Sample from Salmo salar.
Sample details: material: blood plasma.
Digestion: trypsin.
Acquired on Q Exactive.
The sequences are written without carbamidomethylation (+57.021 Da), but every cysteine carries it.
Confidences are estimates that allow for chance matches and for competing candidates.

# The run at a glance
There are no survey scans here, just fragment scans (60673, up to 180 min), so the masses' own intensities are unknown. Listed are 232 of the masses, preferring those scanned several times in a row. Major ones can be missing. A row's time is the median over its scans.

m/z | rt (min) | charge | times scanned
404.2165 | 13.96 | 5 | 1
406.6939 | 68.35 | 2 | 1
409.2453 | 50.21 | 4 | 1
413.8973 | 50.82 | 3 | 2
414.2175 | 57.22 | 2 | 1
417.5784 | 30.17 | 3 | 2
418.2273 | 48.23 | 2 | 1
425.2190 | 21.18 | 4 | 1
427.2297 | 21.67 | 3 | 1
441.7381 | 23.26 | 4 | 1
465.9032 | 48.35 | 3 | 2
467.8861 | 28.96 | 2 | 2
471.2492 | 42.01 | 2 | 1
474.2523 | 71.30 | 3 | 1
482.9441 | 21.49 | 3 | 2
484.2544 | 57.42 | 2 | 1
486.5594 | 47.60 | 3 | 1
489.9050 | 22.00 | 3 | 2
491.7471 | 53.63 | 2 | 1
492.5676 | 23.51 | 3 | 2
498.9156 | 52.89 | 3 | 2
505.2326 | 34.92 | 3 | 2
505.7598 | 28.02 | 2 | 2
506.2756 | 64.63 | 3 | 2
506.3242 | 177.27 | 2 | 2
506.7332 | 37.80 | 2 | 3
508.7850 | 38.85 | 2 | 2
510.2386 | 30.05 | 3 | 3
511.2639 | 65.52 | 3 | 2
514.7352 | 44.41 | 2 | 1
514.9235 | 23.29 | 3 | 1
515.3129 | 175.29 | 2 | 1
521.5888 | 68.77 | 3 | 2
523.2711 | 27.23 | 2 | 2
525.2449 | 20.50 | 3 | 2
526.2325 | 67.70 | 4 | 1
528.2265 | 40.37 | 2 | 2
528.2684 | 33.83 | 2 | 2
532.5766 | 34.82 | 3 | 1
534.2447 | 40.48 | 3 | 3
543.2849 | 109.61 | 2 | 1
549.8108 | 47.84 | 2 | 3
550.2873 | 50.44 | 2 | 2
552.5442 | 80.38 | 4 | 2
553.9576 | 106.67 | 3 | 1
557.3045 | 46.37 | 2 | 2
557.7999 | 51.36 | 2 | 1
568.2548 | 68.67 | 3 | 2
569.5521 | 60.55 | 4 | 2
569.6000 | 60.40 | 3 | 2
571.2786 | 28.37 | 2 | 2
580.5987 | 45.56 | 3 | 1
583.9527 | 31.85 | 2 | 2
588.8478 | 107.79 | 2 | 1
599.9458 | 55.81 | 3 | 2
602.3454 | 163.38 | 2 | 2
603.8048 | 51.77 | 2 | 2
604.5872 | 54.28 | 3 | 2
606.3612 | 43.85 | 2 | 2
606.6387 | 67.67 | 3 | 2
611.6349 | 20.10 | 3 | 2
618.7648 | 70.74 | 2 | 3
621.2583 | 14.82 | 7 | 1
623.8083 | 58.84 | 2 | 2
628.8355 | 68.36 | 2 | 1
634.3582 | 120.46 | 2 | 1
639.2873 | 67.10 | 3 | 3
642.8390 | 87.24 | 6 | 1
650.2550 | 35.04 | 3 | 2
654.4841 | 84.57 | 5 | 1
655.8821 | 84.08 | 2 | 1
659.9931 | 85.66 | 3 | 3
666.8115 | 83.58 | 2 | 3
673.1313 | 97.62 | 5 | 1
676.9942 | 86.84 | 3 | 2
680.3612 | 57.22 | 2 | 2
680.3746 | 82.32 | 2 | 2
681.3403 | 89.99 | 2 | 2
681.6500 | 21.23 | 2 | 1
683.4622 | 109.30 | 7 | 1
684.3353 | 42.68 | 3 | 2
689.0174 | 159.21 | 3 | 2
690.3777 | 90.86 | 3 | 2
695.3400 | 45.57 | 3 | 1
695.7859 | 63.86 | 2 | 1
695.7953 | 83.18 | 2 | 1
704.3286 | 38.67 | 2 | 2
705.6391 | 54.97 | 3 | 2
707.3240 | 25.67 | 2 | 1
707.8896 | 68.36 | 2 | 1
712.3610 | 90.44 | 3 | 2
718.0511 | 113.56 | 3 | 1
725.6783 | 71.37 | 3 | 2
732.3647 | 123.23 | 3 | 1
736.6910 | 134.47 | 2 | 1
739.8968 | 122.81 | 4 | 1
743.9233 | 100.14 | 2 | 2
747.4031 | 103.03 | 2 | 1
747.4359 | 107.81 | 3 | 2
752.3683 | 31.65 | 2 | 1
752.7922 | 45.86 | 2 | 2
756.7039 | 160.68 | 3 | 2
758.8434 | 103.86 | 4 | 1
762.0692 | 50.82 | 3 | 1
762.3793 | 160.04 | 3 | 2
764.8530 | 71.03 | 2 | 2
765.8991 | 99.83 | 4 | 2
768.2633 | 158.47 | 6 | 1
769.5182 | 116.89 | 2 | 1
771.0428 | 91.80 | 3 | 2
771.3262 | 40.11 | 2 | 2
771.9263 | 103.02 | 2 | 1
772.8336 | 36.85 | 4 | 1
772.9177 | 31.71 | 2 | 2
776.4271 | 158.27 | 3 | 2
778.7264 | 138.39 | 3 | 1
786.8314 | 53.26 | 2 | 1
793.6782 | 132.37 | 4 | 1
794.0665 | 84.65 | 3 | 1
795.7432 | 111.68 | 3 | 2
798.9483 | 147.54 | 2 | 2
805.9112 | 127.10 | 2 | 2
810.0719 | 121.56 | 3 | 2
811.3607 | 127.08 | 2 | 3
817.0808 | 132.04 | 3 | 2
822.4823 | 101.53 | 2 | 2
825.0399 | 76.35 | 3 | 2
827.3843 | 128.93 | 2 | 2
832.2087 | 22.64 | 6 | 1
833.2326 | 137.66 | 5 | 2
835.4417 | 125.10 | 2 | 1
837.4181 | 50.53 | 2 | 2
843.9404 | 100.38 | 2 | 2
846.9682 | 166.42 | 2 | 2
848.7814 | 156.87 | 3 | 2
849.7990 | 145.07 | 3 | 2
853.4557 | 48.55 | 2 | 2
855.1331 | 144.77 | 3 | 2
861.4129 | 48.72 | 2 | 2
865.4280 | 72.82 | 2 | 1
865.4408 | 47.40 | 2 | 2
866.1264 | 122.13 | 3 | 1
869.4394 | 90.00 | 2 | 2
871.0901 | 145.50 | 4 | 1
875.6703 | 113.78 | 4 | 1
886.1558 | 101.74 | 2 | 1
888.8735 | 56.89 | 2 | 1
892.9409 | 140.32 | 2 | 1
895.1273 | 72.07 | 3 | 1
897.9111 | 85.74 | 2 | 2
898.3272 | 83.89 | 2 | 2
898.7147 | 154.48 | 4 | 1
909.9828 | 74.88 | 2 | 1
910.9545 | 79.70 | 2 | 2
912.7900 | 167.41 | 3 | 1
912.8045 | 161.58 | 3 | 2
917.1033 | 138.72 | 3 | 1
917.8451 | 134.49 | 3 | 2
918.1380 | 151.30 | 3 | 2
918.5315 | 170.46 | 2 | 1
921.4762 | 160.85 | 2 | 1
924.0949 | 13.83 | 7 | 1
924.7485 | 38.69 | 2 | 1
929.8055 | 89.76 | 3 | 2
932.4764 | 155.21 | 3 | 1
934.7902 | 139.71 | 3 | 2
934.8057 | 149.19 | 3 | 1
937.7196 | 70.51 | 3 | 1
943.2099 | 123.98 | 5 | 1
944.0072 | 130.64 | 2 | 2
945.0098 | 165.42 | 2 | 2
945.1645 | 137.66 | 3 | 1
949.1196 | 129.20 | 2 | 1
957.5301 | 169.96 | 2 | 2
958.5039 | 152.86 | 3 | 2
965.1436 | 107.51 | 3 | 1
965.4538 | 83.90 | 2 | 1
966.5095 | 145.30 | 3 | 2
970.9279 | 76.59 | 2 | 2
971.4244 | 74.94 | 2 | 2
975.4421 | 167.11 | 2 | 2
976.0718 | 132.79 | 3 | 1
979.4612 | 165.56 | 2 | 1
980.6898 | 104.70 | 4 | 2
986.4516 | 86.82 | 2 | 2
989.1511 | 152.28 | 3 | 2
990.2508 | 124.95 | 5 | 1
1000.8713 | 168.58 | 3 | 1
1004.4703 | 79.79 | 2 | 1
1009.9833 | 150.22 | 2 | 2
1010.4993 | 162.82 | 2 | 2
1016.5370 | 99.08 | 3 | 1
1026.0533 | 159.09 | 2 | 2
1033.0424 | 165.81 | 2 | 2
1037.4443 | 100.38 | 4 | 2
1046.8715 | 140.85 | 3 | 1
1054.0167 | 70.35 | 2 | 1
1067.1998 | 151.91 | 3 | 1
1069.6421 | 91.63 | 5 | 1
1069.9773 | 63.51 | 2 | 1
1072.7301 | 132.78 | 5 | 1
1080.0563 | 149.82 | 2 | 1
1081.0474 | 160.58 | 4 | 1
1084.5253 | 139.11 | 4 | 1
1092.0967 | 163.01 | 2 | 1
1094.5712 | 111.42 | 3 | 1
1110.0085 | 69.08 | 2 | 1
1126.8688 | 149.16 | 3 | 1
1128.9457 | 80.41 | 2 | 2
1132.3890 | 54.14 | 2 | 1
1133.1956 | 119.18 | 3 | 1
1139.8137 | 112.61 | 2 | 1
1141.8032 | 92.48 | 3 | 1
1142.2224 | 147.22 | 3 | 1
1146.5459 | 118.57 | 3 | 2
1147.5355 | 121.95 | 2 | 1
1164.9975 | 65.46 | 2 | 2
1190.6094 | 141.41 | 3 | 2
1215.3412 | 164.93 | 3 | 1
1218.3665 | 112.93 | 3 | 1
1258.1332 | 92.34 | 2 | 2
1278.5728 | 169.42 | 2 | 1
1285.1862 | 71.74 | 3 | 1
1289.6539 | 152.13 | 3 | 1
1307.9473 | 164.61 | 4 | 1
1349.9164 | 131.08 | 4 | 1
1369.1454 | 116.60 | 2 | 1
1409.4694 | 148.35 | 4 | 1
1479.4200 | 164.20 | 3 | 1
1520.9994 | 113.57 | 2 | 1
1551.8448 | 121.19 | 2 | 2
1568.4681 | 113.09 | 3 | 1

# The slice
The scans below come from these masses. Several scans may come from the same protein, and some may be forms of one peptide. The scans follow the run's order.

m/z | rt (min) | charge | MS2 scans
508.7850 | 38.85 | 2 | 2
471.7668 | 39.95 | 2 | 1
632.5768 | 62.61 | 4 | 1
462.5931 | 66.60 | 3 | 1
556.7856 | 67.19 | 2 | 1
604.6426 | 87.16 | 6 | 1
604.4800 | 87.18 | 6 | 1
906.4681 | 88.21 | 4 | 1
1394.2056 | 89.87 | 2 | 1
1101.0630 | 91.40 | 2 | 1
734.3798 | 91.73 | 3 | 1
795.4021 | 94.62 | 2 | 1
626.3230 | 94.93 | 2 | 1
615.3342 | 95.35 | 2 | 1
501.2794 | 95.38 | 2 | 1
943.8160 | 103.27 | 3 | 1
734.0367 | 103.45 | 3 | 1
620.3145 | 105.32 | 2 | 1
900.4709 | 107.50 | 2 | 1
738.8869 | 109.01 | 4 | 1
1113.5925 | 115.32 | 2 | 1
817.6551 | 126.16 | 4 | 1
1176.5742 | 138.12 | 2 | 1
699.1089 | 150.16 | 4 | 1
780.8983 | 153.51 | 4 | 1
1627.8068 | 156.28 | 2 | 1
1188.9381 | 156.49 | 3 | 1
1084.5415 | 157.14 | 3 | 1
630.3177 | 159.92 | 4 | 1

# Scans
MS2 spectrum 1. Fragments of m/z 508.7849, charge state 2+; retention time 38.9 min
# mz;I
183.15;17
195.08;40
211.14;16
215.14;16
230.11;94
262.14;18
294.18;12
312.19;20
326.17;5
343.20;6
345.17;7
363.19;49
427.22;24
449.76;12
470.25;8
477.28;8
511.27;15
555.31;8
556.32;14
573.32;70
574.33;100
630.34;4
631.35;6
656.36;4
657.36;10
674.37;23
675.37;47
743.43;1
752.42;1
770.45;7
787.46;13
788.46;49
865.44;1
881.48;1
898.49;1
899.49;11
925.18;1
Ions assigned: y2 +DK (262.14) | y3 +T (363.19) | y5 +PL (573.32) | y6 +T (674.37) | y7 +I (787.46) | b2 +TQ (230.11) | b3 +I (343.20) | y3-H2O (345.17) | y5-H2O (555.31) | y6-H2O (656.36) | y8-NH3 (898.49) | b3-NH3 (326.17) | b4-NH3 (427.22) | internal PL-CO (183.15) | internal PL (211.14) | internal IT (215.14) | internal ITP-H2O (294.18) | internal ITP (312.19)
Suggested sequence: TQITPLTDK
Conf.: 99%
From: Type-4 ice-structuring protein LS-12 (AFP4, B5XDA4)

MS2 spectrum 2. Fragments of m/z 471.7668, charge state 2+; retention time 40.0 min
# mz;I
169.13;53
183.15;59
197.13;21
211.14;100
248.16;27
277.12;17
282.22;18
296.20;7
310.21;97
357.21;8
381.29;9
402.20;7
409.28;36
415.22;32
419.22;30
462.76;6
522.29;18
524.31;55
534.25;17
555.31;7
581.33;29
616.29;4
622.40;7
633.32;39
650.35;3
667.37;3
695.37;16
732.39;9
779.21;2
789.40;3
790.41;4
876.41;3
Ions assigned: y4 (534.25) | y5 +V (633.32) | y6 +V (732.39) | y7++ +P (415.22) | b2 +LP (211.14) | b3 +V (310.21) | b4 +V (409.28) | y5-NH3 (616.29) | a2 (183.15) | a3 (282.22) | a4 (381.29) | precursor-H2O++ (462.76) | internal PV-CO (169.13) | internal PV (197.13) | internal PVV (296.20)
Suggested sequence: LPVVEETR
Conf.: 99%
From: Phospholipase DDHD1 isoform X1 (LOC106608167, A0ABM3F127)

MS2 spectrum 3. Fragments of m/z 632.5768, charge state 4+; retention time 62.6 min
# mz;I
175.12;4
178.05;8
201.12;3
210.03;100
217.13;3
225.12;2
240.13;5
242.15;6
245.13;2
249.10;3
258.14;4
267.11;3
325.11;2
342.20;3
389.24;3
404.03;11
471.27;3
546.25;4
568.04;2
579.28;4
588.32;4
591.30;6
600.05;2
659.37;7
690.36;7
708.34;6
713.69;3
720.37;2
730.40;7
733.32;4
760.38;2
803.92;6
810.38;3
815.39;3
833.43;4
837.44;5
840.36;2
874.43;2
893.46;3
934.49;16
Ions assigned: y3 +IEK (389.24) | y5 +SD (591.30) | y6 +V (690.36) | y7 +F (837.44) | y8 +P (934.49) | b2 +IQ (242.15) | b5 +EHA (579.28) | b6 +E (708.34) | b18+++ (713.69) | y2-H2O (258.14) | b2-NH3 (225.12) | internal PFVSD (546.25)
Suggested sequence: IQEHAEKIQEQMKPFVSDIEK
Conf.: 90%
From: Type-4 ice-structuring protein LS-12 (AFP4, B5XDA4)

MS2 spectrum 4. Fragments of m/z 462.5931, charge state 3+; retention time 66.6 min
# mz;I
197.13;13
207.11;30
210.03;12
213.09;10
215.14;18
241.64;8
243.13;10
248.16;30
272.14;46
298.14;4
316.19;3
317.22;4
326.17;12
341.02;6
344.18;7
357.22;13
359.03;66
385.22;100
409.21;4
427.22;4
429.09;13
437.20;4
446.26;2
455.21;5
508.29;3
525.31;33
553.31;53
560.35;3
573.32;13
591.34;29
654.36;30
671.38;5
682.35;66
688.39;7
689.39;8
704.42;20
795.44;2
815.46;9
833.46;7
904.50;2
Ions assigned: y2 +TK (248.16) | y5 +ETL (591.34) | y6 +I (704.42) | y7 +E (833.46) | y8 +A (904.50) | b2 +RD (272.14) | b3 +I (385.22) | b4++ +P (241.64) | b5 +A (553.31) | b6 +E (682.35) | b7 +I (795.44) | y5-H2O (573.32) | y7-H2O (815.46) | a3 (357.22) | a5 (525.31) | a6 (654.36) | internal TL-H2O (197.13) | internal TL (215.14) | internal EI (243.13) | internal PAE (298.14) | internal TLT (316.19) | internal DIP (326.17) | internal IET (344.18)
Suggested sequence: RDIPAEIETLTK
Conf.: 99%
From: Type-4 ice-structuring protein LS-12 (AFP4, B5XDA4)

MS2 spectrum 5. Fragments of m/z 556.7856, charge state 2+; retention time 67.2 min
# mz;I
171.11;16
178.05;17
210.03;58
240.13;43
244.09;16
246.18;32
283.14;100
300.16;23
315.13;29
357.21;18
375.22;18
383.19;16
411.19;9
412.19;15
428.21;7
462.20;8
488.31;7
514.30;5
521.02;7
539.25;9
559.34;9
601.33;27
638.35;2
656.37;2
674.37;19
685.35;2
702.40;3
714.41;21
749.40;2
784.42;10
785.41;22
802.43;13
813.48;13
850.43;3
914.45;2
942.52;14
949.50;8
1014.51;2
Ions assigned: y2 +KV (246.18) | y3 +E (375.22) | y4 +I (488.31) | y5 +A (559.34) | y6 +D (674.37) | y7 +Q (802.43) | y8 +F (949.50) | y3-H2O (357.21) | y7-H2O (784.42) | y7-NH3 (785.41) | a2 (283.14) | internal QD (244.09) | internal DAI (300.16) | internal QDA (315.13) | internal QDAI (428.21) | internal FQDA (462.20)
Suggested sequence: YFQDAIEKV
Conf.: 99%
From: a variant or close relative of Type-4 ice-structuring protein LS-12 (AFP4, B5XDA4)

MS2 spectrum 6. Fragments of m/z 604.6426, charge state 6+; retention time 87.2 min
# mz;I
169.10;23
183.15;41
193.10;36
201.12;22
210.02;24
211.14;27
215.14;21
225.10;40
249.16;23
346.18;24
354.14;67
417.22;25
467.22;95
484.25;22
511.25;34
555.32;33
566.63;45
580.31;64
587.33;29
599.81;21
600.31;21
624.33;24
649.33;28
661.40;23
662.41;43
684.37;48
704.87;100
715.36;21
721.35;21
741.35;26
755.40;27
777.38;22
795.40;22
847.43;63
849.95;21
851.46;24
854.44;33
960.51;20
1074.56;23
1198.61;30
Ions assigned: y4 (484.25) | y6 +QE (741.35) | y7 +I (854.44) | y10 +TDK (1198.61) | y10++ (599.81) | y12++ +PL (704.87) | y13++ +T (755.40) | b2 +SH (225.10) | b3 +E (354.14) | b4 +L (467.22) | b5 +I (580.31) | b7 +SQ (795.40) | b6-H2O (649.33) | b7-H2O (777.38) | internal PL-CO (183.15) | internal IS (201.12) | internal PL (211.14) | internal IT (215.14) | y10++ M+1 (600.31)
Suggested sequence: SHELISQAQGYLEEGKTEITPLTDKIQEHAEK
Conf.: 90%
From: Type-4 ice-structuring protein LS-12 (AFP4, B5XDA4) (or a close relative)

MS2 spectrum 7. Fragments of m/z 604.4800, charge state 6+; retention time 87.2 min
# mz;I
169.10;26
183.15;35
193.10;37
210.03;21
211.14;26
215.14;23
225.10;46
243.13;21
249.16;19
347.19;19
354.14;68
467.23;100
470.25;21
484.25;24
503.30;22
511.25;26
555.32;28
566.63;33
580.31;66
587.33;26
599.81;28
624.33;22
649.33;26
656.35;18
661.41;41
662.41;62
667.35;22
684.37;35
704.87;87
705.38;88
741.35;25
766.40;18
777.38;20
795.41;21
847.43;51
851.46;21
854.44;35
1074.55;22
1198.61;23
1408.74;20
Ions assigned: y3 +AEK (347.19) | y4 +H (484.25) | y6 +QE (741.35) | y7 +I (854.44) | y10 +TDK (1198.61) | y10++ (599.81) | y11++ +L (656.35) | y12 +P (1408.74) | y12++ (704.87) | y12+++ (470.25) | b2 +SH (225.10) | b3 +E (354.14) | b4 +L (467.23) | b5 +I (580.31) | b6 +S (667.35) | b7 +Q (795.41) | b6-H2O (649.33) | internal PL-CO (183.15) | internal PL (211.14) | internal IT (215.14) | internal EL (243.13) | y12++ M+1 (705.38)
Suggested sequence: SHELISQAQGYLEEGKTQITPLTDKIQEHAEK
Conf.: 90%
From: Type-4 ice-structuring protein LS-12 (AFP4, B5XDA4)

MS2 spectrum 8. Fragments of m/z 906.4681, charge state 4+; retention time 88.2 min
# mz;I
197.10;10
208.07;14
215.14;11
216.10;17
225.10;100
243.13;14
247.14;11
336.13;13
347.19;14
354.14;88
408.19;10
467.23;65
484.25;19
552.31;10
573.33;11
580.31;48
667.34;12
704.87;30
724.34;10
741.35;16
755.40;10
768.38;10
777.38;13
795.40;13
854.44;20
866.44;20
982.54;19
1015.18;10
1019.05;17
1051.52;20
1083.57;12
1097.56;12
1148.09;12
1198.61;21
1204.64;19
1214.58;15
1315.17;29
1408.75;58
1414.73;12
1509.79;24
Ions assigned: y3 +AEK (347.19) | y4 +H (484.25) | y6 +QE (741.35) | y7 +I (854.44) | y8 +K (982.54) | y9 +D (1097.56) | y10 +T (1198.61) | y12 +PL (1408.75) | y12++ (704.87) | y13 +T (1509.79) | y13++ (755.40) | y18++ (1019.05) | y19++ +E (1083.57) | y20++ +E (1148.09) | y21++ +L (1204.64) | b2 +SH (225.10) | b3 +E (354.14) | b4 +L (467.23) | b5 +I (580.31) | b6 +S (667.34) | b7 +Q (795.40) | b8 +A (866.44) | b10 +QG (1051.52) | b11 +Y (1214.58) | b3-H2O (336.13) | a2 (197.10) | a5 (552.31) | internal IT (215.14) | internal SQ (216.10) | internal EL (243.13)
Suggested sequence: SHELISQAQGYLEEGKTQITPLTDKIQEHAEK selected as M+1
Conf.: 90%
From: Type-4 ice-structuring protein LS-12 (AFP4, B5XDA4)

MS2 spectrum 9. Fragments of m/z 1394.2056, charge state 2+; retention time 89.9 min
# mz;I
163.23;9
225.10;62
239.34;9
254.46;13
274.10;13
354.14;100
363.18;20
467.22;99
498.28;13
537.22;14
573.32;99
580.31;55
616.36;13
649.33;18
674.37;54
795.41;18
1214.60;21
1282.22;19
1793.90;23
Relative to scan 6, the neutral mass is about 835.42 Da lighter. Shared peaks include scan 6's b2, b3, b4, b5 and b7.
Ions assigned: y3 +TDK (363.18) | y5 +PL (573.32) | y6 +T (674.37) | y16 (1793.90) | b2 +SH (225.10) | b3 +E (354.14) | b4 +L (467.22) | b5 +I (580.31) | b7 +SQ (795.41) | b11 (1214.60) | b6-H2O (649.33)
Suggested sequence: SHELISQAQGYLEEGKTEITPLTDK
Conf.: 90%
From: Type-4 ice-structuring protein LS-12 (AFP4, B5XDA4) (or a close relative)

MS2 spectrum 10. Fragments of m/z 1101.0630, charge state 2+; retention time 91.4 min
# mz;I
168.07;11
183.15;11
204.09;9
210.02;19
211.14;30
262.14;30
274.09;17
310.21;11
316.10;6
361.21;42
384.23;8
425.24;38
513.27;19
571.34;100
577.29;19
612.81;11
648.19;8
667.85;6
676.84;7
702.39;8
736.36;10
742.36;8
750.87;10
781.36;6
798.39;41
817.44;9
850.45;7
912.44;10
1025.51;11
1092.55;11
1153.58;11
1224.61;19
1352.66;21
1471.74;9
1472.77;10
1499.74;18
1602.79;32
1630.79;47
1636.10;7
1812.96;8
Ions assigned: y2 +DK (262.14) | y3 +V (361.21) | y5 +PL (571.34) | y6 +M (702.39) | b3 +QVR (384.23) | b7 (798.39) | b8 +N (912.44) | b9 +L (1025.51) | b9++ (513.27) | b10 +Q (1153.58) | b10++ (577.29) | b11 +A (1224.61) | b11++ (612.81) | b12 +Q (1352.66) | b12++ (676.84) | b13 +F (1499.74) | b14 +M (1630.79) | y13-H2O++ (750.87) | b7-NH3 (781.36) | b12-H2O++ (667.85) | a13 (1471.74) | a14 (1602.79) | precursor-NH3++ (1092.55) | internal PL-CO (183.15) | internal PL (211.14) | internal PLV (310.21) | internal PLVD (425.24)
Suggested sequence: QVRPMADNLQAQFMPLVDK
Conf.: 99%
From: a variant or close relative of Type-4 ice-structuring protein LS-12 (AFP4, B5XDA4)

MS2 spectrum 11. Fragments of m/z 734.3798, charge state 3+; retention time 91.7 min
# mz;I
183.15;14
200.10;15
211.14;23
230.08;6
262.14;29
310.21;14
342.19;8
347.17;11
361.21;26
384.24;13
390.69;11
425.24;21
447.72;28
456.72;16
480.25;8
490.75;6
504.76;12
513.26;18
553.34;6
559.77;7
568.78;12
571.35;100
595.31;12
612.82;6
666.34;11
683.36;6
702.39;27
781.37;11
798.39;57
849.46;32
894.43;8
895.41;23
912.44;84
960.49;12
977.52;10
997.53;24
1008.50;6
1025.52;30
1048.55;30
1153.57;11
The same neutral mass as scan 10, in a different charge state and at about the same time. The peaks in common include that scan's b9, b9++, b10, b11++, y2, y3, y5 and y6.
Ions assigned: y2 +DK (262.14) | y3 +V (361.21) | y5 +PL (571.35) | y6 +M (702.39) | y7 +F (849.46) | y8 +Q (977.52) | y9 +A (1048.55) | b3 +QVR (384.24) | b6 +PMA (683.36) | b6++ (342.19) | b7 +D (798.39) | b8 +N (912.44) | b8++ (456.72) | b9 +L (1025.52) | b9++ (513.26) | b10 +Q (1153.57) | b11++ +A (612.82) | y5-H2O (553.34) | y8-NH3 (960.49) | y8-H2O++ (480.25) | b5-NH3 (595.31) | b6-NH3 (666.34) | b7-NH3 (781.37) | b7-H2O++ (390.69) | b8-H2O (894.43) | b8-NH3 (895.41) | b8-H2O++ (447.72) | b9-NH3 (1008.50) | b9-NH3++ (504.76) | b10-NH3++ (568.78) | a9 (997.53) | internal PL-CO (183.15) | internal QA (200.10) | internal PL (211.14) | internal DN (230.08) | internal PLV (310.21) | internal AQF (347.17) | internal PLVD (425.24)
Suggested sequence: QVRPMADNLQAQFMPLVDK
Conf.: 99%
From: a variant or close relative of Type-4 ice-structuring protein LS-12 (AFP4, B5XDA4)

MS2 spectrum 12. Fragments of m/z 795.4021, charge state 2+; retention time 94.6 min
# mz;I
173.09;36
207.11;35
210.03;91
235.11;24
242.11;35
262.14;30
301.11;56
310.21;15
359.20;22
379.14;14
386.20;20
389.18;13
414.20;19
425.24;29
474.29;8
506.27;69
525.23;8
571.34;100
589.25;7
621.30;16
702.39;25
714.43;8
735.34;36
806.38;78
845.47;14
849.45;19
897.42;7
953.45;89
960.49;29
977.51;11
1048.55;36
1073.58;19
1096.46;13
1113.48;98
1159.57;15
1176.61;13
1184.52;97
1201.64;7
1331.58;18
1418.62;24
Against scan 10, the neutral mass is about 611.32 Da lighter. The peaks in common include that scan's y2, y5 and y6. Moved by the same mass: that scan's b8 to 301.11 (b3 here), b9 to 414.20 (b4 here).
Ions assigned: y2 +DK (262.14) | y4 +LV (474.29) | y5 +P (571.34) | y6 +M (702.39) | y7 +F (849.45) | y8 +Q (977.51) | y9 +A (1048.55) | y10 +Q (1176.61) | b3 +ADN (301.11) | b4 +L (414.20) | y8-NH3 (960.49) | y10-NH3 (1159.57) | b5-NH3 (525.23) | a4 (386.20) | internal PLV (310.21) | internal PLVD (425.24)
Suggested sequence: ADNLQAQFMPLVDK
Conf.: 99%
From: Type-4 ice-structuring protein LS-12 (AFP4, B5XDA4)

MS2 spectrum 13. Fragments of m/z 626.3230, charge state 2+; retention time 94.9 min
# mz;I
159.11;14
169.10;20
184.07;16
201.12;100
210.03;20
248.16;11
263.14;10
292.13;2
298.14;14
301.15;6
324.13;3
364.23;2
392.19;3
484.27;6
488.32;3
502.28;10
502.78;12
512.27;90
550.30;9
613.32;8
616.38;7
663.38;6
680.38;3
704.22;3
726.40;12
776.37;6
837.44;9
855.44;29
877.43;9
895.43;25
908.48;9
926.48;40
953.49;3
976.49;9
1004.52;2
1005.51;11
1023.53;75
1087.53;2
Ions assigned: y2 +TK (248.16) | y5 +E[Cation:Na]TL (613.32) | y6 +I (726.40) | y7 +E (855.44) | y8 +A (926.48) | y9 +P (1023.53) | y9++ (512.27) | y7-H2O (837.44) | y8-H2O (908.48) | y9-H2O (1005.51) | b10-H2O (1087.53) | a2 (201.12) | internal PA (169.10) | internal PAE (298.14)
Suggested sequence: DIPAEIETLTK + a sodium ion in place of a proton (+21.982 Da) (site open)
Conf.: 90%
From: Type-4 ice-structuring protein LS-12 (AFP4, B5XDA4)

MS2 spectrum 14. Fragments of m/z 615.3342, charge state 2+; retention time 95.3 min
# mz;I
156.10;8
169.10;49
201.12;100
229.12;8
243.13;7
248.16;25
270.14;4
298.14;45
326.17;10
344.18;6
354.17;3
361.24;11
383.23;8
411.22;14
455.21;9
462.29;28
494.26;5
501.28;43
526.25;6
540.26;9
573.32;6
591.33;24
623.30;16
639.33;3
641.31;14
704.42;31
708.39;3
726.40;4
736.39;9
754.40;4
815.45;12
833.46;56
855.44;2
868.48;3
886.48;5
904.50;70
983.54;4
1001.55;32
Relative to scan 13, this peptide measures about 21.98 Da lighter. Shared peaks include scan 13's y2. Moved by the same mass: scan 13's y5 to 591.33, y6 to 704.42, y7 to 833.46, y8 to 904.50, y9 to 1001.55.
Ions assigned: y2 +TK (248.16) | y3 +L (361.24) | y4 +T (462.29) | y5 +E (591.33) | y6 +I (704.42) | y7 +E (833.46) | y8 +A (904.50) | y9 +P (1001.55) | y9++ (501.28) | b2 +DI (229.12) | b3 +P (326.17) | b5 +AE (526.25) | b6 +I (639.33) | y5-H2O (573.32) | y7-H2O (815.45) | y8-H2O (886.48) | y9-H2O (983.54) | a2 (201.12) | internal PA (169.10) | internal EI (243.13) | internal PAE (298.14) | internal IET (344.18) | internal IPAE (411.22) | internal PAEIE (540.26) | internal PAEIET (641.31)
Suggested sequence: DIPAEIETLTK
Conf.: 99%
From: Type-4 ice-structuring protein LS-12 (AFP4, B5XDA4)

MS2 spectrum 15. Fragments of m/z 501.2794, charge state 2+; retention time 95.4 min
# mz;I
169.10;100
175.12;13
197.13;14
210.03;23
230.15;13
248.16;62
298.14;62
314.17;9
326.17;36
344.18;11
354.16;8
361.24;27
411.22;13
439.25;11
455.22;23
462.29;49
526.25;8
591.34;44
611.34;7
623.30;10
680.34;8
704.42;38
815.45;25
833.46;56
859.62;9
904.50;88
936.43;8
Against scan 14, the neutral mass is about 228.11 Da lighter. Shared peaks include scan 14's y2, y3, y4, y5, y6, y7 and y8. Moved by the same mass: that scan's b5 to 298.14 (b3 here), b6 to 411.22 (b4 here).
Ions assigned: y2 +TK (248.16) | y3 +L (361.24) | y4 +T (462.29) | y5 +E (591.34) | y6 +I (704.42) | y7 +E (833.46) | y8 +A (904.50) | b2 +PA (169.10) | b3 +E (298.14) | b4 +I (411.22) | y2-H2O (230.15) | y7-H2O (815.45) | b6-H2O (623.30) | internal AEI (314.17) | internal IET-H2O (326.17) | internal IET (344.18)
Suggested sequence: PAEIETLTK
Conf.: 99%
From: Type-4 ice-structuring protein LS-12 (AFP4, B5XDA4)

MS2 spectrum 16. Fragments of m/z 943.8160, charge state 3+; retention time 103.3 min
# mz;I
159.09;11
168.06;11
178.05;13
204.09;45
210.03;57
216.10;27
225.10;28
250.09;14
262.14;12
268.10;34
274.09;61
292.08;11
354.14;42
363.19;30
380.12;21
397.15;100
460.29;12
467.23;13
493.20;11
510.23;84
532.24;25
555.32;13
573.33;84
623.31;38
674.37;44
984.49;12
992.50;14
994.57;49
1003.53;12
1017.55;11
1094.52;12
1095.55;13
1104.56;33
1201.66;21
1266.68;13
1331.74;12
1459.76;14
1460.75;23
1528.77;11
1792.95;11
Against scan 1, the neutral mass is about 1812.87 Da heavier. The peaks in common include scan 1's y2, y3, y5 and y6.
Ions assigned: y2 +DK (262.14) | y3 +T (363.19) | y5 +PL (573.33) | y6 +T (674.37) | y13 (1459.76) | b2 +[Carbamyl]-SH (268.10) | b3 +E (397.15) | b4 +L (510.23) | b5 +I (623.31) | b10 (1094.52) | y5-H2O (555.32) | y20-NH3++ (1095.55) | b2-H2O (250.09) | internal SQ (216.10) | y13 M+1 (1460.75)
Suggested sequence: [Carbamyl]-SHELISQAQGYLEEGKTQITPLTDK
Conf.: 90%
From: Type-4 ice-structuring protein LS-12 (AFP4, B5XDA4)

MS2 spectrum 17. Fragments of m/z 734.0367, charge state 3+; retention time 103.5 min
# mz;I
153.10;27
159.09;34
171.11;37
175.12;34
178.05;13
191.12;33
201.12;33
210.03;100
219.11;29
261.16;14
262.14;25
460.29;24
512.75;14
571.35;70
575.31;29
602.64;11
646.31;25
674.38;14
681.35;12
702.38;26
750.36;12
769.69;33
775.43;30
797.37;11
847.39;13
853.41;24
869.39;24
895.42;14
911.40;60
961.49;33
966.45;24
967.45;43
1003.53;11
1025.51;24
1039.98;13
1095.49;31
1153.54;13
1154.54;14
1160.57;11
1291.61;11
Relative to scan 10, the neutral mass is about 1.02 Da lighter. Recurring here: that scan's y2, y5 and y6. Moved by the same mass, divided by the ion's charge: scan 10's b7 to 797.37, b8 to 911.40, b9++ to 512.75.
Ions assigned: y2 +DK (262.14) | y5 +PLV (571.35) | y6 +M (702.38) | b7 (797.37) | b8 +N (911.40) | b9++ +L (512.75)
Suggested sequence: [Gln->pyro-Glu]-QVRPM[Oxidation]ADNLQAQFMPLVDK
Conf.: 90%
From: a variant or close relative of Type-4 ice-structuring protein LS-12 (AFP4, B5XDA4)

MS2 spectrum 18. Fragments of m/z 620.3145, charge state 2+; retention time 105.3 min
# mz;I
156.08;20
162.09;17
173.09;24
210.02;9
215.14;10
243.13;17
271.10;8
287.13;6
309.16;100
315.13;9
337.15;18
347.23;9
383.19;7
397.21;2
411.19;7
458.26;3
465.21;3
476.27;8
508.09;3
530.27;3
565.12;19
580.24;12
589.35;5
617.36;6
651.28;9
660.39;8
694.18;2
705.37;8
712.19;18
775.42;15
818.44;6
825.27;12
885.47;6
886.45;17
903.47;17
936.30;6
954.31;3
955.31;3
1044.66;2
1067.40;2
Ions assigned: y3 +TVK (347.23) | y4 +E (476.27) | y5 +I (589.35) | y6 +A (660.39) | y7 +D (775.42) | y8 +Q (903.47) | b2 +[Delta:H(2)C(2)]-YF (337.15) | b3 +Q (465.21) | b4 +D (580.24) | b5 +A (651.28) | y4-H2O (458.26) | y8-H2O (885.47) | y8-NH3 (886.45) | a1 (162.09) | a2 (309.16) | internal IE-CO (215.14) | internal IE (243.13) | internal QDA (315.13)
Suggested sequence: [Delta:H(2)C(2)]-YFQDAIETVK
Conf.: 85%
Also possible: anything else 15%
From: Type-4 ice-structuring protein LS-12 (AFP4, B5XDA4)

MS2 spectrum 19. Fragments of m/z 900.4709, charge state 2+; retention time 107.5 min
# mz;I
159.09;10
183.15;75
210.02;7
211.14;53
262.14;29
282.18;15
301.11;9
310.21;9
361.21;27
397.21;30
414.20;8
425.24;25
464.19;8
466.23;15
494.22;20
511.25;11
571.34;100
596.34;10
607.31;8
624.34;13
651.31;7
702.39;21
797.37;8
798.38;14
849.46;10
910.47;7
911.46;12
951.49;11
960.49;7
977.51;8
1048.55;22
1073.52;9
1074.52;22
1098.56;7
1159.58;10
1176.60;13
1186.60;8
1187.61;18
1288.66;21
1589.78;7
Compared with scan 12, this peptide measures about 210.14 Da heavier. The peaks in common include scan 12's y2, y5, y6, y7, y8, y9 and y10. Shifted by that mass: scan 12's b3 to 511.25 (b5 here), b4 to 624.34 (b6 here).
Ions assigned: y2 +DK (262.14) | y3 +V (361.21) | y5 +PL (571.34) | y6 +M (702.39) | y7 +F (849.46) | y8 +Q (977.51) | y9 +A (1048.55) | y10 +Q (1176.60) | b2 +PI (211.14) | b3 +A (282.18) | b4 +D (397.21) | b5 +N (511.25) | b6 +L (624.34) | b9 +QAQ (951.49) | b10 +F (1098.56) | y8-NH3 (960.49) | y10-NH3 (1159.58) | b5-NH3 (494.22) | b6-NH3 (607.31) | a2 (183.15) | a6 (596.34) | internal ADN (301.11) | internal PLV (310.21) | internal IADN (414.20) | internal PLVD (425.24)
Suggested sequence: PIADNLQAQFMPLVDK
Conf.: 99%
From: Type-4 ice-structuring protein LS-12 (AFP4, B5XDA4)

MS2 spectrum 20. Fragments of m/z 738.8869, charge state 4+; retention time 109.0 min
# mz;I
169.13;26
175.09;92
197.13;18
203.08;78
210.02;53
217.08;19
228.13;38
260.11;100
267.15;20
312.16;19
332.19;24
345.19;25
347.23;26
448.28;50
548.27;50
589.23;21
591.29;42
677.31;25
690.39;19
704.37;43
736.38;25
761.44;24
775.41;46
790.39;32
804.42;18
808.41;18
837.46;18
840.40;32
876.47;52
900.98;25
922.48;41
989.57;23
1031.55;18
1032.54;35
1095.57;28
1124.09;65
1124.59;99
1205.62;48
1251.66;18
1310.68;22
Ions assigned: y3 +SIK (347.23) | y4 +T (448.28) | y7 +EAI (761.44) | y8 +D (876.47) | y12 (1310.68) | y18++ (1031.55) | y20++ +GQ (1124.09) | y21++ +Y (1205.62) | b2 +MA (203.08) | b3 +G (260.11) | a2 (175.09) | internal GLG (228.13) | y20++ M+1 (1124.59)
Suggested sequence: MAGLGLYGQYVRPHVGTYLDEAITSIK
Conf.: 40%
Also possible: anything else 60%

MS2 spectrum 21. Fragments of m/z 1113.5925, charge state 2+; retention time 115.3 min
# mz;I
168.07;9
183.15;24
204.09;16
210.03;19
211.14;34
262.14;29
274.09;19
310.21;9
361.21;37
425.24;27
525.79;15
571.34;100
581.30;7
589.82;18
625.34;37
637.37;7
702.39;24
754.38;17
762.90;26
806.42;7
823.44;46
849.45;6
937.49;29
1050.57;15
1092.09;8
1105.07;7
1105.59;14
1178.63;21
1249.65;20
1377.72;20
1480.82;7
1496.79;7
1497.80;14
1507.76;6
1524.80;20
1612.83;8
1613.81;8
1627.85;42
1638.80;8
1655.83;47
Ions assigned: y2 +DK (262.14) | y3 +V (361.21) | y5 +PL (571.34) | y6 +M (702.39) | y7 +F (849.45) | b5 (637.37) | b7 +AD (823.44) | b8 +N (937.49) | b9 +L (1050.57) | b9++ (525.79) | b10 +Q (1178.63) | b10++ (589.82) | b11 +A (1249.65) | b11++ (625.34) | b12 +Q (1377.72) | b13 +F (1524.80) | b13++ (762.90) | b14 +M (1655.83) | b7-NH3 (806.42) | b10-NH3++ (581.30) | b13-NH3 (1507.76) | b13-NH3++ (754.38) | b14-NH3 (1638.80) | a13 (1496.79) | precursor-NH3++ (1105.07) | internal PI-CO (183.15) | internal PI (211.14) | internal PLV (310.21) | internal PLVD (425.24)
Suggested sequence: [Carbamyl]-QVRPIADNLQAQFMPLVDK
Conf.: 40%
Also possible: anything else 60%
From: Type-4 ice-structuring protein LS-12 (AFP4, B5XDA4), if the peptide is right

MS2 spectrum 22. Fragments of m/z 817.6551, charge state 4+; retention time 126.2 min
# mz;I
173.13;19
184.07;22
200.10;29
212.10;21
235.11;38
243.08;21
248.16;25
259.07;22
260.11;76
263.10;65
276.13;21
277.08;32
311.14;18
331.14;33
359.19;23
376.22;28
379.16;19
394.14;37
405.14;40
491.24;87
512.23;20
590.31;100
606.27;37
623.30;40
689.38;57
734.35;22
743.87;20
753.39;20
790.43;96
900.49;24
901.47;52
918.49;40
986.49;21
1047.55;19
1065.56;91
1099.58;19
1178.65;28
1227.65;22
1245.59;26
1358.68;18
Ions assigned: y2 +TK (248.16) | y3 +Q (376.22) | y4 +D (491.24) | y5 +V (590.31) | y6 +V (689.38) | y7 +T (790.43) | y8 +Q (918.49) | y9 +F (1065.56) | y10 +L (1178.65) | b2 +MQ (260.11) | b3 +A (331.14) | b5 +QF (606.27) | b11 (1245.59) | b11++ (623.30) | b12 +L (1358.68) | b13++ +Q (743.87) | y3-NH3 (359.19) | y8-NH3 (901.47) | y9-H2O (1047.55) | b2-NH3 (243.08) | internal QA (200.10) | internal M[Oxidation]E-H2O (259.07) | internal QF (276.13) | internal M[Oxidation]E (277.08) | internal QM[Oxidation]E (405.14) | internal PLADD (512.23)
Suggested sequence: MQAQFKPLADDLQAQM[Oxidation]EQLFQTVVDQTK
Conf.: 99%
From: Type-4 ice-structuring protein LS-12 (AFP4, B5XDA4)

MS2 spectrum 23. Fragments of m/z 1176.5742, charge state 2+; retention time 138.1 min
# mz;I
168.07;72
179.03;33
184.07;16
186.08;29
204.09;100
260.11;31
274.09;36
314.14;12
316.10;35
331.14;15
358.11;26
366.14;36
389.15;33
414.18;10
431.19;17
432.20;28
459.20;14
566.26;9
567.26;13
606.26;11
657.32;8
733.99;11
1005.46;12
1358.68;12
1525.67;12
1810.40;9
Compared with scan 22, the neutral mass is about 915.46 Da lighter. Shared peaks include scan 22's b2, b3, b5 and b12.
Ions assigned: b2 +MQ (260.11) | b3 +A (331.14) | b4 +Q (459.20) | b5 +F (606.26) | b12 (1358.68)
Suggested sequence: MQAQFKPLADDLQAQMEQLF
Conf.: 90%
From: Type-4 ice-structuring protein LS-12 (AFP4, B5XDA4)

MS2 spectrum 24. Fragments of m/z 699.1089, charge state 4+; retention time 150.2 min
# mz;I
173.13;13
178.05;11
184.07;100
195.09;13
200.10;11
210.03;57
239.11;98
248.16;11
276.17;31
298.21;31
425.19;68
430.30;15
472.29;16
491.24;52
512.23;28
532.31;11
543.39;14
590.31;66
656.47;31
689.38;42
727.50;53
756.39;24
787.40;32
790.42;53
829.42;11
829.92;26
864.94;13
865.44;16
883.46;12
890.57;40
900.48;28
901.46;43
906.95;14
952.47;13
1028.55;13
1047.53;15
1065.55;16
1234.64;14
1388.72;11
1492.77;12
Relative to scan 22, the neutral mass is about 474.18 Da lighter. Recurring here: scan 22's y2, y4, y5, y6, y7 and y9.
Ions assigned: y2 +TK (248.16) | y4 +DQ (491.24) | y5 +V (590.31) | y6 +V (689.38) | y7 +T (790.42) | y9 +FQ (1065.55) | b2 +FK (276.17) | b7 (787.40) | b8 +L (900.48) | b9 +Q (1028.55) | b15++ (864.94) | y8-NH3 (901.46) | y9-H2O (1047.53) | b8-NH3 (883.46) | internal PLADD (512.23) | b15++ M+1 (865.44)
Suggested sequence: FKPLADDLQAQMEQLFQTVVDQTK
Conf.: 90%
From: Type-4 ice-structuring protein LS-12 (AFP4, B5XDA4)

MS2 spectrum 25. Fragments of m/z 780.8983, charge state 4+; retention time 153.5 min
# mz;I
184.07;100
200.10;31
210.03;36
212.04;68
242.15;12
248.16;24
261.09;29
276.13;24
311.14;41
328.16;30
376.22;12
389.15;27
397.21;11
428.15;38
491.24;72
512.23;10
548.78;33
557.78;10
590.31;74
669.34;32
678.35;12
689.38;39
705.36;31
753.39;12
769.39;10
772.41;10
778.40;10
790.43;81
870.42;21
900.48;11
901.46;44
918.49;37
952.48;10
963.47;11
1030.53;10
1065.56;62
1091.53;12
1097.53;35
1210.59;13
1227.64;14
Compared with scan 24, this peptide measures about 327.16 Da heavier. The peaks in common include that scan's y2, y4, y5, y6, y7 and y9. Shifted by that mass: that scan's b8 to 1227.64 (b11 here).
Ions assigned: y2 +TK (248.16) | y3 +Q (376.22) | y4 +D (491.24) | y5 +V (590.31) | y6 +V (689.38) | y7 +T (790.43) | y8 +Q (918.49) | y9 +F (1065.56) | b2 +QA (200.10) | b3 +Q (328.16) | b10++ (557.78) | b11 +L (1227.64) | b12++ +Q (678.35) | y7-H2O (772.41) | y8-H2O (900.48) | y8-NH3 (901.46) | b3-NH3 (311.14) | b10-NH3 (1097.53) | b10-H2O++ (548.78) | b12-H2O++ (669.34) | b13-NH3++ (705.36) | b14-NH3++ (769.39) | b17-NH3++ (963.47) | internal LQ (242.15) | internal ME (261.09) | internal QF (276.13) | internal QME (389.15) | internal PLAD (397.21)
Suggested sequence: QAQFKPLADDLQAQMEQLFQTVVDQTK
Conf.: 99%
From: Type-4 ice-structuring protein LS-12 (AFP4, B5XDA4)

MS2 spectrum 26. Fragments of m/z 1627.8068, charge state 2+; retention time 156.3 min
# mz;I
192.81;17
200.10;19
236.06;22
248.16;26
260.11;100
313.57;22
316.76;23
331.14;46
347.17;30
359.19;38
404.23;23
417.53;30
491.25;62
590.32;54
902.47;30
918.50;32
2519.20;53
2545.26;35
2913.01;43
Ions assigned: y2 +TK (248.16) | y4 +DQ (491.25) | y5 +V (590.32) | y8 +QTV (918.50) | y22 (2519.20) | b2 +MQ (260.11) | b3 +A (331.14) | y3-NH3 (359.19) | internal QA (200.10) | internal AQF (347.17)
Suggested sequence: MQAQFKPLADDLQAQMEQ[Deamidated]LFQTVVDQTK selected as M+2
Conf.: 30%
Also possible: MQAQFKPLADDLQAQ[Deamidated]MEQLFQTVVDQTK selected as M+2 25%; MQAQFKPLADDLQ[Deamidated]AQMEQLFQTVVDQTK selected as M+2 25%; MQAQFKPLADDLQAQMEQLFQTVVDQTK selected as M+3 10%; anything else 10%
A deamidated peptide is hard to tell from a heavier isotope of the unmodified one.
From: Type-4 ice-structuring protein LS-12 (AFP4, B5XDA4)

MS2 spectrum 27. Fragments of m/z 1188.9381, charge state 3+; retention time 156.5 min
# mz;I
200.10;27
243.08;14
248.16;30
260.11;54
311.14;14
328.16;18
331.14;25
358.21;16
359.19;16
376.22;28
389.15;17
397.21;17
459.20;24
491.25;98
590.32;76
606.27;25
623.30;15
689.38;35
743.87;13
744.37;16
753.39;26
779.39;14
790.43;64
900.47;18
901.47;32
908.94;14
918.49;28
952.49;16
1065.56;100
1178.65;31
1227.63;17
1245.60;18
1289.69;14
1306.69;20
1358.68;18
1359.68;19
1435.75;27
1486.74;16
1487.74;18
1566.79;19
Relative to scan 22, the neutral mass is about 297.20 Da heavier. Recurring here: scan 22's b2, b3, b5, b11, b11++, b12 and b13++.
Ions assigned: b2 +MQ (260.11) | b3 +A (331.14) | b4 +Q (459.20) | b5 +F (606.27) | b11 (1245.60) | b11++ (623.30) | b12 +L (1358.68) | b13 +Q (1486.74) | b13++ (743.87) | b14++ +A (779.39) | b2-NH3 (243.08) | internal QAQ (328.16) | internal QTK (358.21) | internal PLAD (397.21) | b13++ M+1 (744.37) | b12 M+1 (1359.68) | b13 M+1 (1487.74)
Suggested sequence: MQAQFKPLADDLQAQM[Oxidation]EQLFQTVVDQTKALL
Conf.: 90%
From: Type-4 ice-structuring protein LS-12 (AFP4, B5XDA4)

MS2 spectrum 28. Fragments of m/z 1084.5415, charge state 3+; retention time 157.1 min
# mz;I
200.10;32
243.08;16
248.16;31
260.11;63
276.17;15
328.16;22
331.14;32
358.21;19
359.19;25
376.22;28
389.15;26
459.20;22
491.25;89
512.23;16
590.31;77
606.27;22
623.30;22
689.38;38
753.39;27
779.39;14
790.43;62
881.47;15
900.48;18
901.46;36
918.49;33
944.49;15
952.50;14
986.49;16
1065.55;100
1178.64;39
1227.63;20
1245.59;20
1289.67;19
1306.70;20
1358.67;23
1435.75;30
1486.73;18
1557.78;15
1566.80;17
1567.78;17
Against scan 22, the neutral mass is about 15.99 Da lighter. The peaks in common include scan 22's y3, y4, y5, y6, y7, y8, y9 and y10.
Ions assigned: y2 +TK (248.16) | y3 +Q (376.22) | y4 +D (491.25) | y5 +V (590.31) | y6 +V (689.38) | y7 +T (790.43) | y8 +Q (918.49) | y9 +F (1065.55) | y10 +L (1178.64) | y11 +Q (1306.70) | y12 +E (1435.75) | y13 +M (1566.80) | b2 +MQ (260.11) | b3 +A (331.14) | b4 +Q (459.20) | b5 +F (606.27) | b8 +KPL (944.49) | b11 +ADD (1245.59) | b11++ (623.30) | b12 +L (1358.67) | b13 +Q (1486.73) | b14 +A (1557.78) | b14++ (779.39) | y3-H2O (358.21) | y3-NH3 (359.19) | y8-H2O (900.48) | y8-NH3 (901.46) | y11-NH3 (1289.67) | b2-NH3 (243.08) | internal QA (200.10) | internal FK (276.17) | internal QAQ (328.16) | internal QME (389.15) | internal PLADD (512.23)
Suggested sequence: MQAQFKPLADDLQAQMEQLFQTVVDQTK
Conf.: 99%
From: Type-4 ice-structuring protein LS-12 (AFP4, B5XDA4)

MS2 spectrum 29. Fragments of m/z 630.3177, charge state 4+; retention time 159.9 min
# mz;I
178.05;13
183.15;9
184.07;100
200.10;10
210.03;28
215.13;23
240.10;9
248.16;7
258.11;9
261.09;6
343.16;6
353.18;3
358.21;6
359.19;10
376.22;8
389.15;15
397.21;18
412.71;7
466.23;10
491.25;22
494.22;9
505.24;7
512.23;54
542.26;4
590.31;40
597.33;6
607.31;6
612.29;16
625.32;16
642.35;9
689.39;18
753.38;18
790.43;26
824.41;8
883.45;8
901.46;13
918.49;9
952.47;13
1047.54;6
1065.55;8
Relative to scan 24, the neutral mass is about 275.16 Da lighter. Shared peaks include that scan's y2, y4, y5, y6, y7 and y9. Shifted by that mass: scan 24's b7 to 512.23 (b5 here), b8 to 625.32 (b6 here), b9 to 753.38 (b7 here).
Ions assigned: y2 +TK (248.16) | y3 +Q (376.22) | y4 +D (491.25) | y5 +V (590.31) | y6 +V (689.39) | y7 +T (790.43) | y8 +Q (918.49) | y9 +F (1065.55) | y15++ (883.45) | b4 (397.21) | b5 +D (512.23) | b6 +L (625.32) | b7 +Q (753.38) | b8 +A (824.41) | b9 +Q (952.47) | y3-H2O (358.21) | y3-NH3 (359.19) | y8-NH3 (901.46) | y9-H2O (1047.54) | b5-H2O (494.22) | b6-H2O (607.31) | a2 (183.15) | a6 (597.33) | internal QA (200.10) | internal EQ-H2O (240.10) | internal EQ (258.11) | internal ME (261.09) | internal VDQ (343.16) | internal QME (389.15)
Suggested sequence: PLADDLQAQMEQLFQTVVDQTK
Conf.: 99%
From: Type-4 ice-structuring protein LS-12 (AFP4, B5XDA4)

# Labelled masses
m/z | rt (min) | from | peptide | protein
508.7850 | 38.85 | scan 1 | TQITPLTDK | AFP4
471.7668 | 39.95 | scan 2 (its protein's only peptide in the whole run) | LPVVEETR | Phospholipase DDHD1 isoform X1 (A0ABM3F127) (rests on one peptide)
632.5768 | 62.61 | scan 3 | IQEHAEKIQEQMKPFVSDIEK | AFP4
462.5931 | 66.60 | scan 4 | RDIPAEIETLTK | AFP4
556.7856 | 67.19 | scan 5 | YFQDAIEKV | a variant or close relative of AFP4
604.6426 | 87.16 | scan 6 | SHELISQAQGYLEEGKTEITPLTDKIQEHAEK | AFP4 (or a close relative)
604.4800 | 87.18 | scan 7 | SHELISQAQGYLEEGKTQITPLTDKIQEHAEK | AFP4
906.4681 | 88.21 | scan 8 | SHELISQAQGYLEEGKTQITPLTDKIQEHAEK selected as M+1 | AFP4
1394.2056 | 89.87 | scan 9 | SHELISQAQGYLEEGKTEITPLTDK | AFP4 (or a close relative)
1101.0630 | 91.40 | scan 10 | QVRPMADNLQAQFMPLVDK | a variant or close relative of AFP4
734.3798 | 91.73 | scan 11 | QVRPMADNLQAQFMPLVDK | a variant or close relative of AFP4
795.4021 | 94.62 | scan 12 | ADNLQAQFMPLVDK | AFP4
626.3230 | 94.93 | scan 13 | DIPAEIETLTK plus a sodium ion in place of a proton (+21.982 Da), site not determined | AFP4
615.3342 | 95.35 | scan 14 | DIPAEIETLTK | AFP4
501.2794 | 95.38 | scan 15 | PAEIETLTK | AFP4
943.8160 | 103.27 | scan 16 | [Carbamyl]-SHELISQAQGYLEEGKTQITPLTDK | AFP4
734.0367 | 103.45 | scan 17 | [Gln->pyro-Glu]-QVRPM[Oxidation]ADNLQAQFMPLVDK | a variant or close relative of AFP4
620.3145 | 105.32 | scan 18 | [Delta:H(2)C(2)]-YFQDAIETVK | AFP4
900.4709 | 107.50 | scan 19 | PIADNLQAQFMPLVDK | AFP4
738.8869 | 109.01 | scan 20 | MAGLGLYGQYVRPHVGTYLDEAITSIK (only a guess) | -
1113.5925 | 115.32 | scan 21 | [Carbamyl]-QVRPIADNLQAQFMPLVDK (only a guess) | AFP4, if the peptide is right
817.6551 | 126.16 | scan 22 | MQAQFKPLADDLQAQM[Oxidation]EQLFQTVVDQTK | AFP4
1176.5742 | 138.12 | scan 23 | MQAQFKPLADDLQAQMEQLF | AFP4
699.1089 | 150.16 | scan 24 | FKPLADDLQAQMEQLFQTVVDQTK | AFP4
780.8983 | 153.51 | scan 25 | QAQFKPLADDLQAQMEQLFQTVVDQTK | AFP4
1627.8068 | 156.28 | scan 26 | MQAQFKPLADDLQAQMEQ[Deamidated]LFQTVVDQTK selected as M+2 (uncertain) | AFP4
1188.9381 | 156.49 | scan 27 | MQAQFKPLADDLQAQM[Oxidation]EQLFQTVVDQTKALL | AFP4
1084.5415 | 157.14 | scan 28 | MQAQFKPLADDLQAQMEQLFQTVVDQTK | AFP4
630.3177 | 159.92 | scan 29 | PLADDLQAQMEQLFQTVVDQTK | AFP4

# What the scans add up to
- Scans 1, 3, 4, 5, 6, 7, 8, 9, 10, 11, 12, 13, 14, 15, 16, 17, 18, 19, 22, 23, 24, 25, 26, 27, 28 and 29: 20 peptides of Type-4 ice-structuring protein LS-12 (AFP4, B5XDA4) or of its close relatives. Scan 21 may belong here too.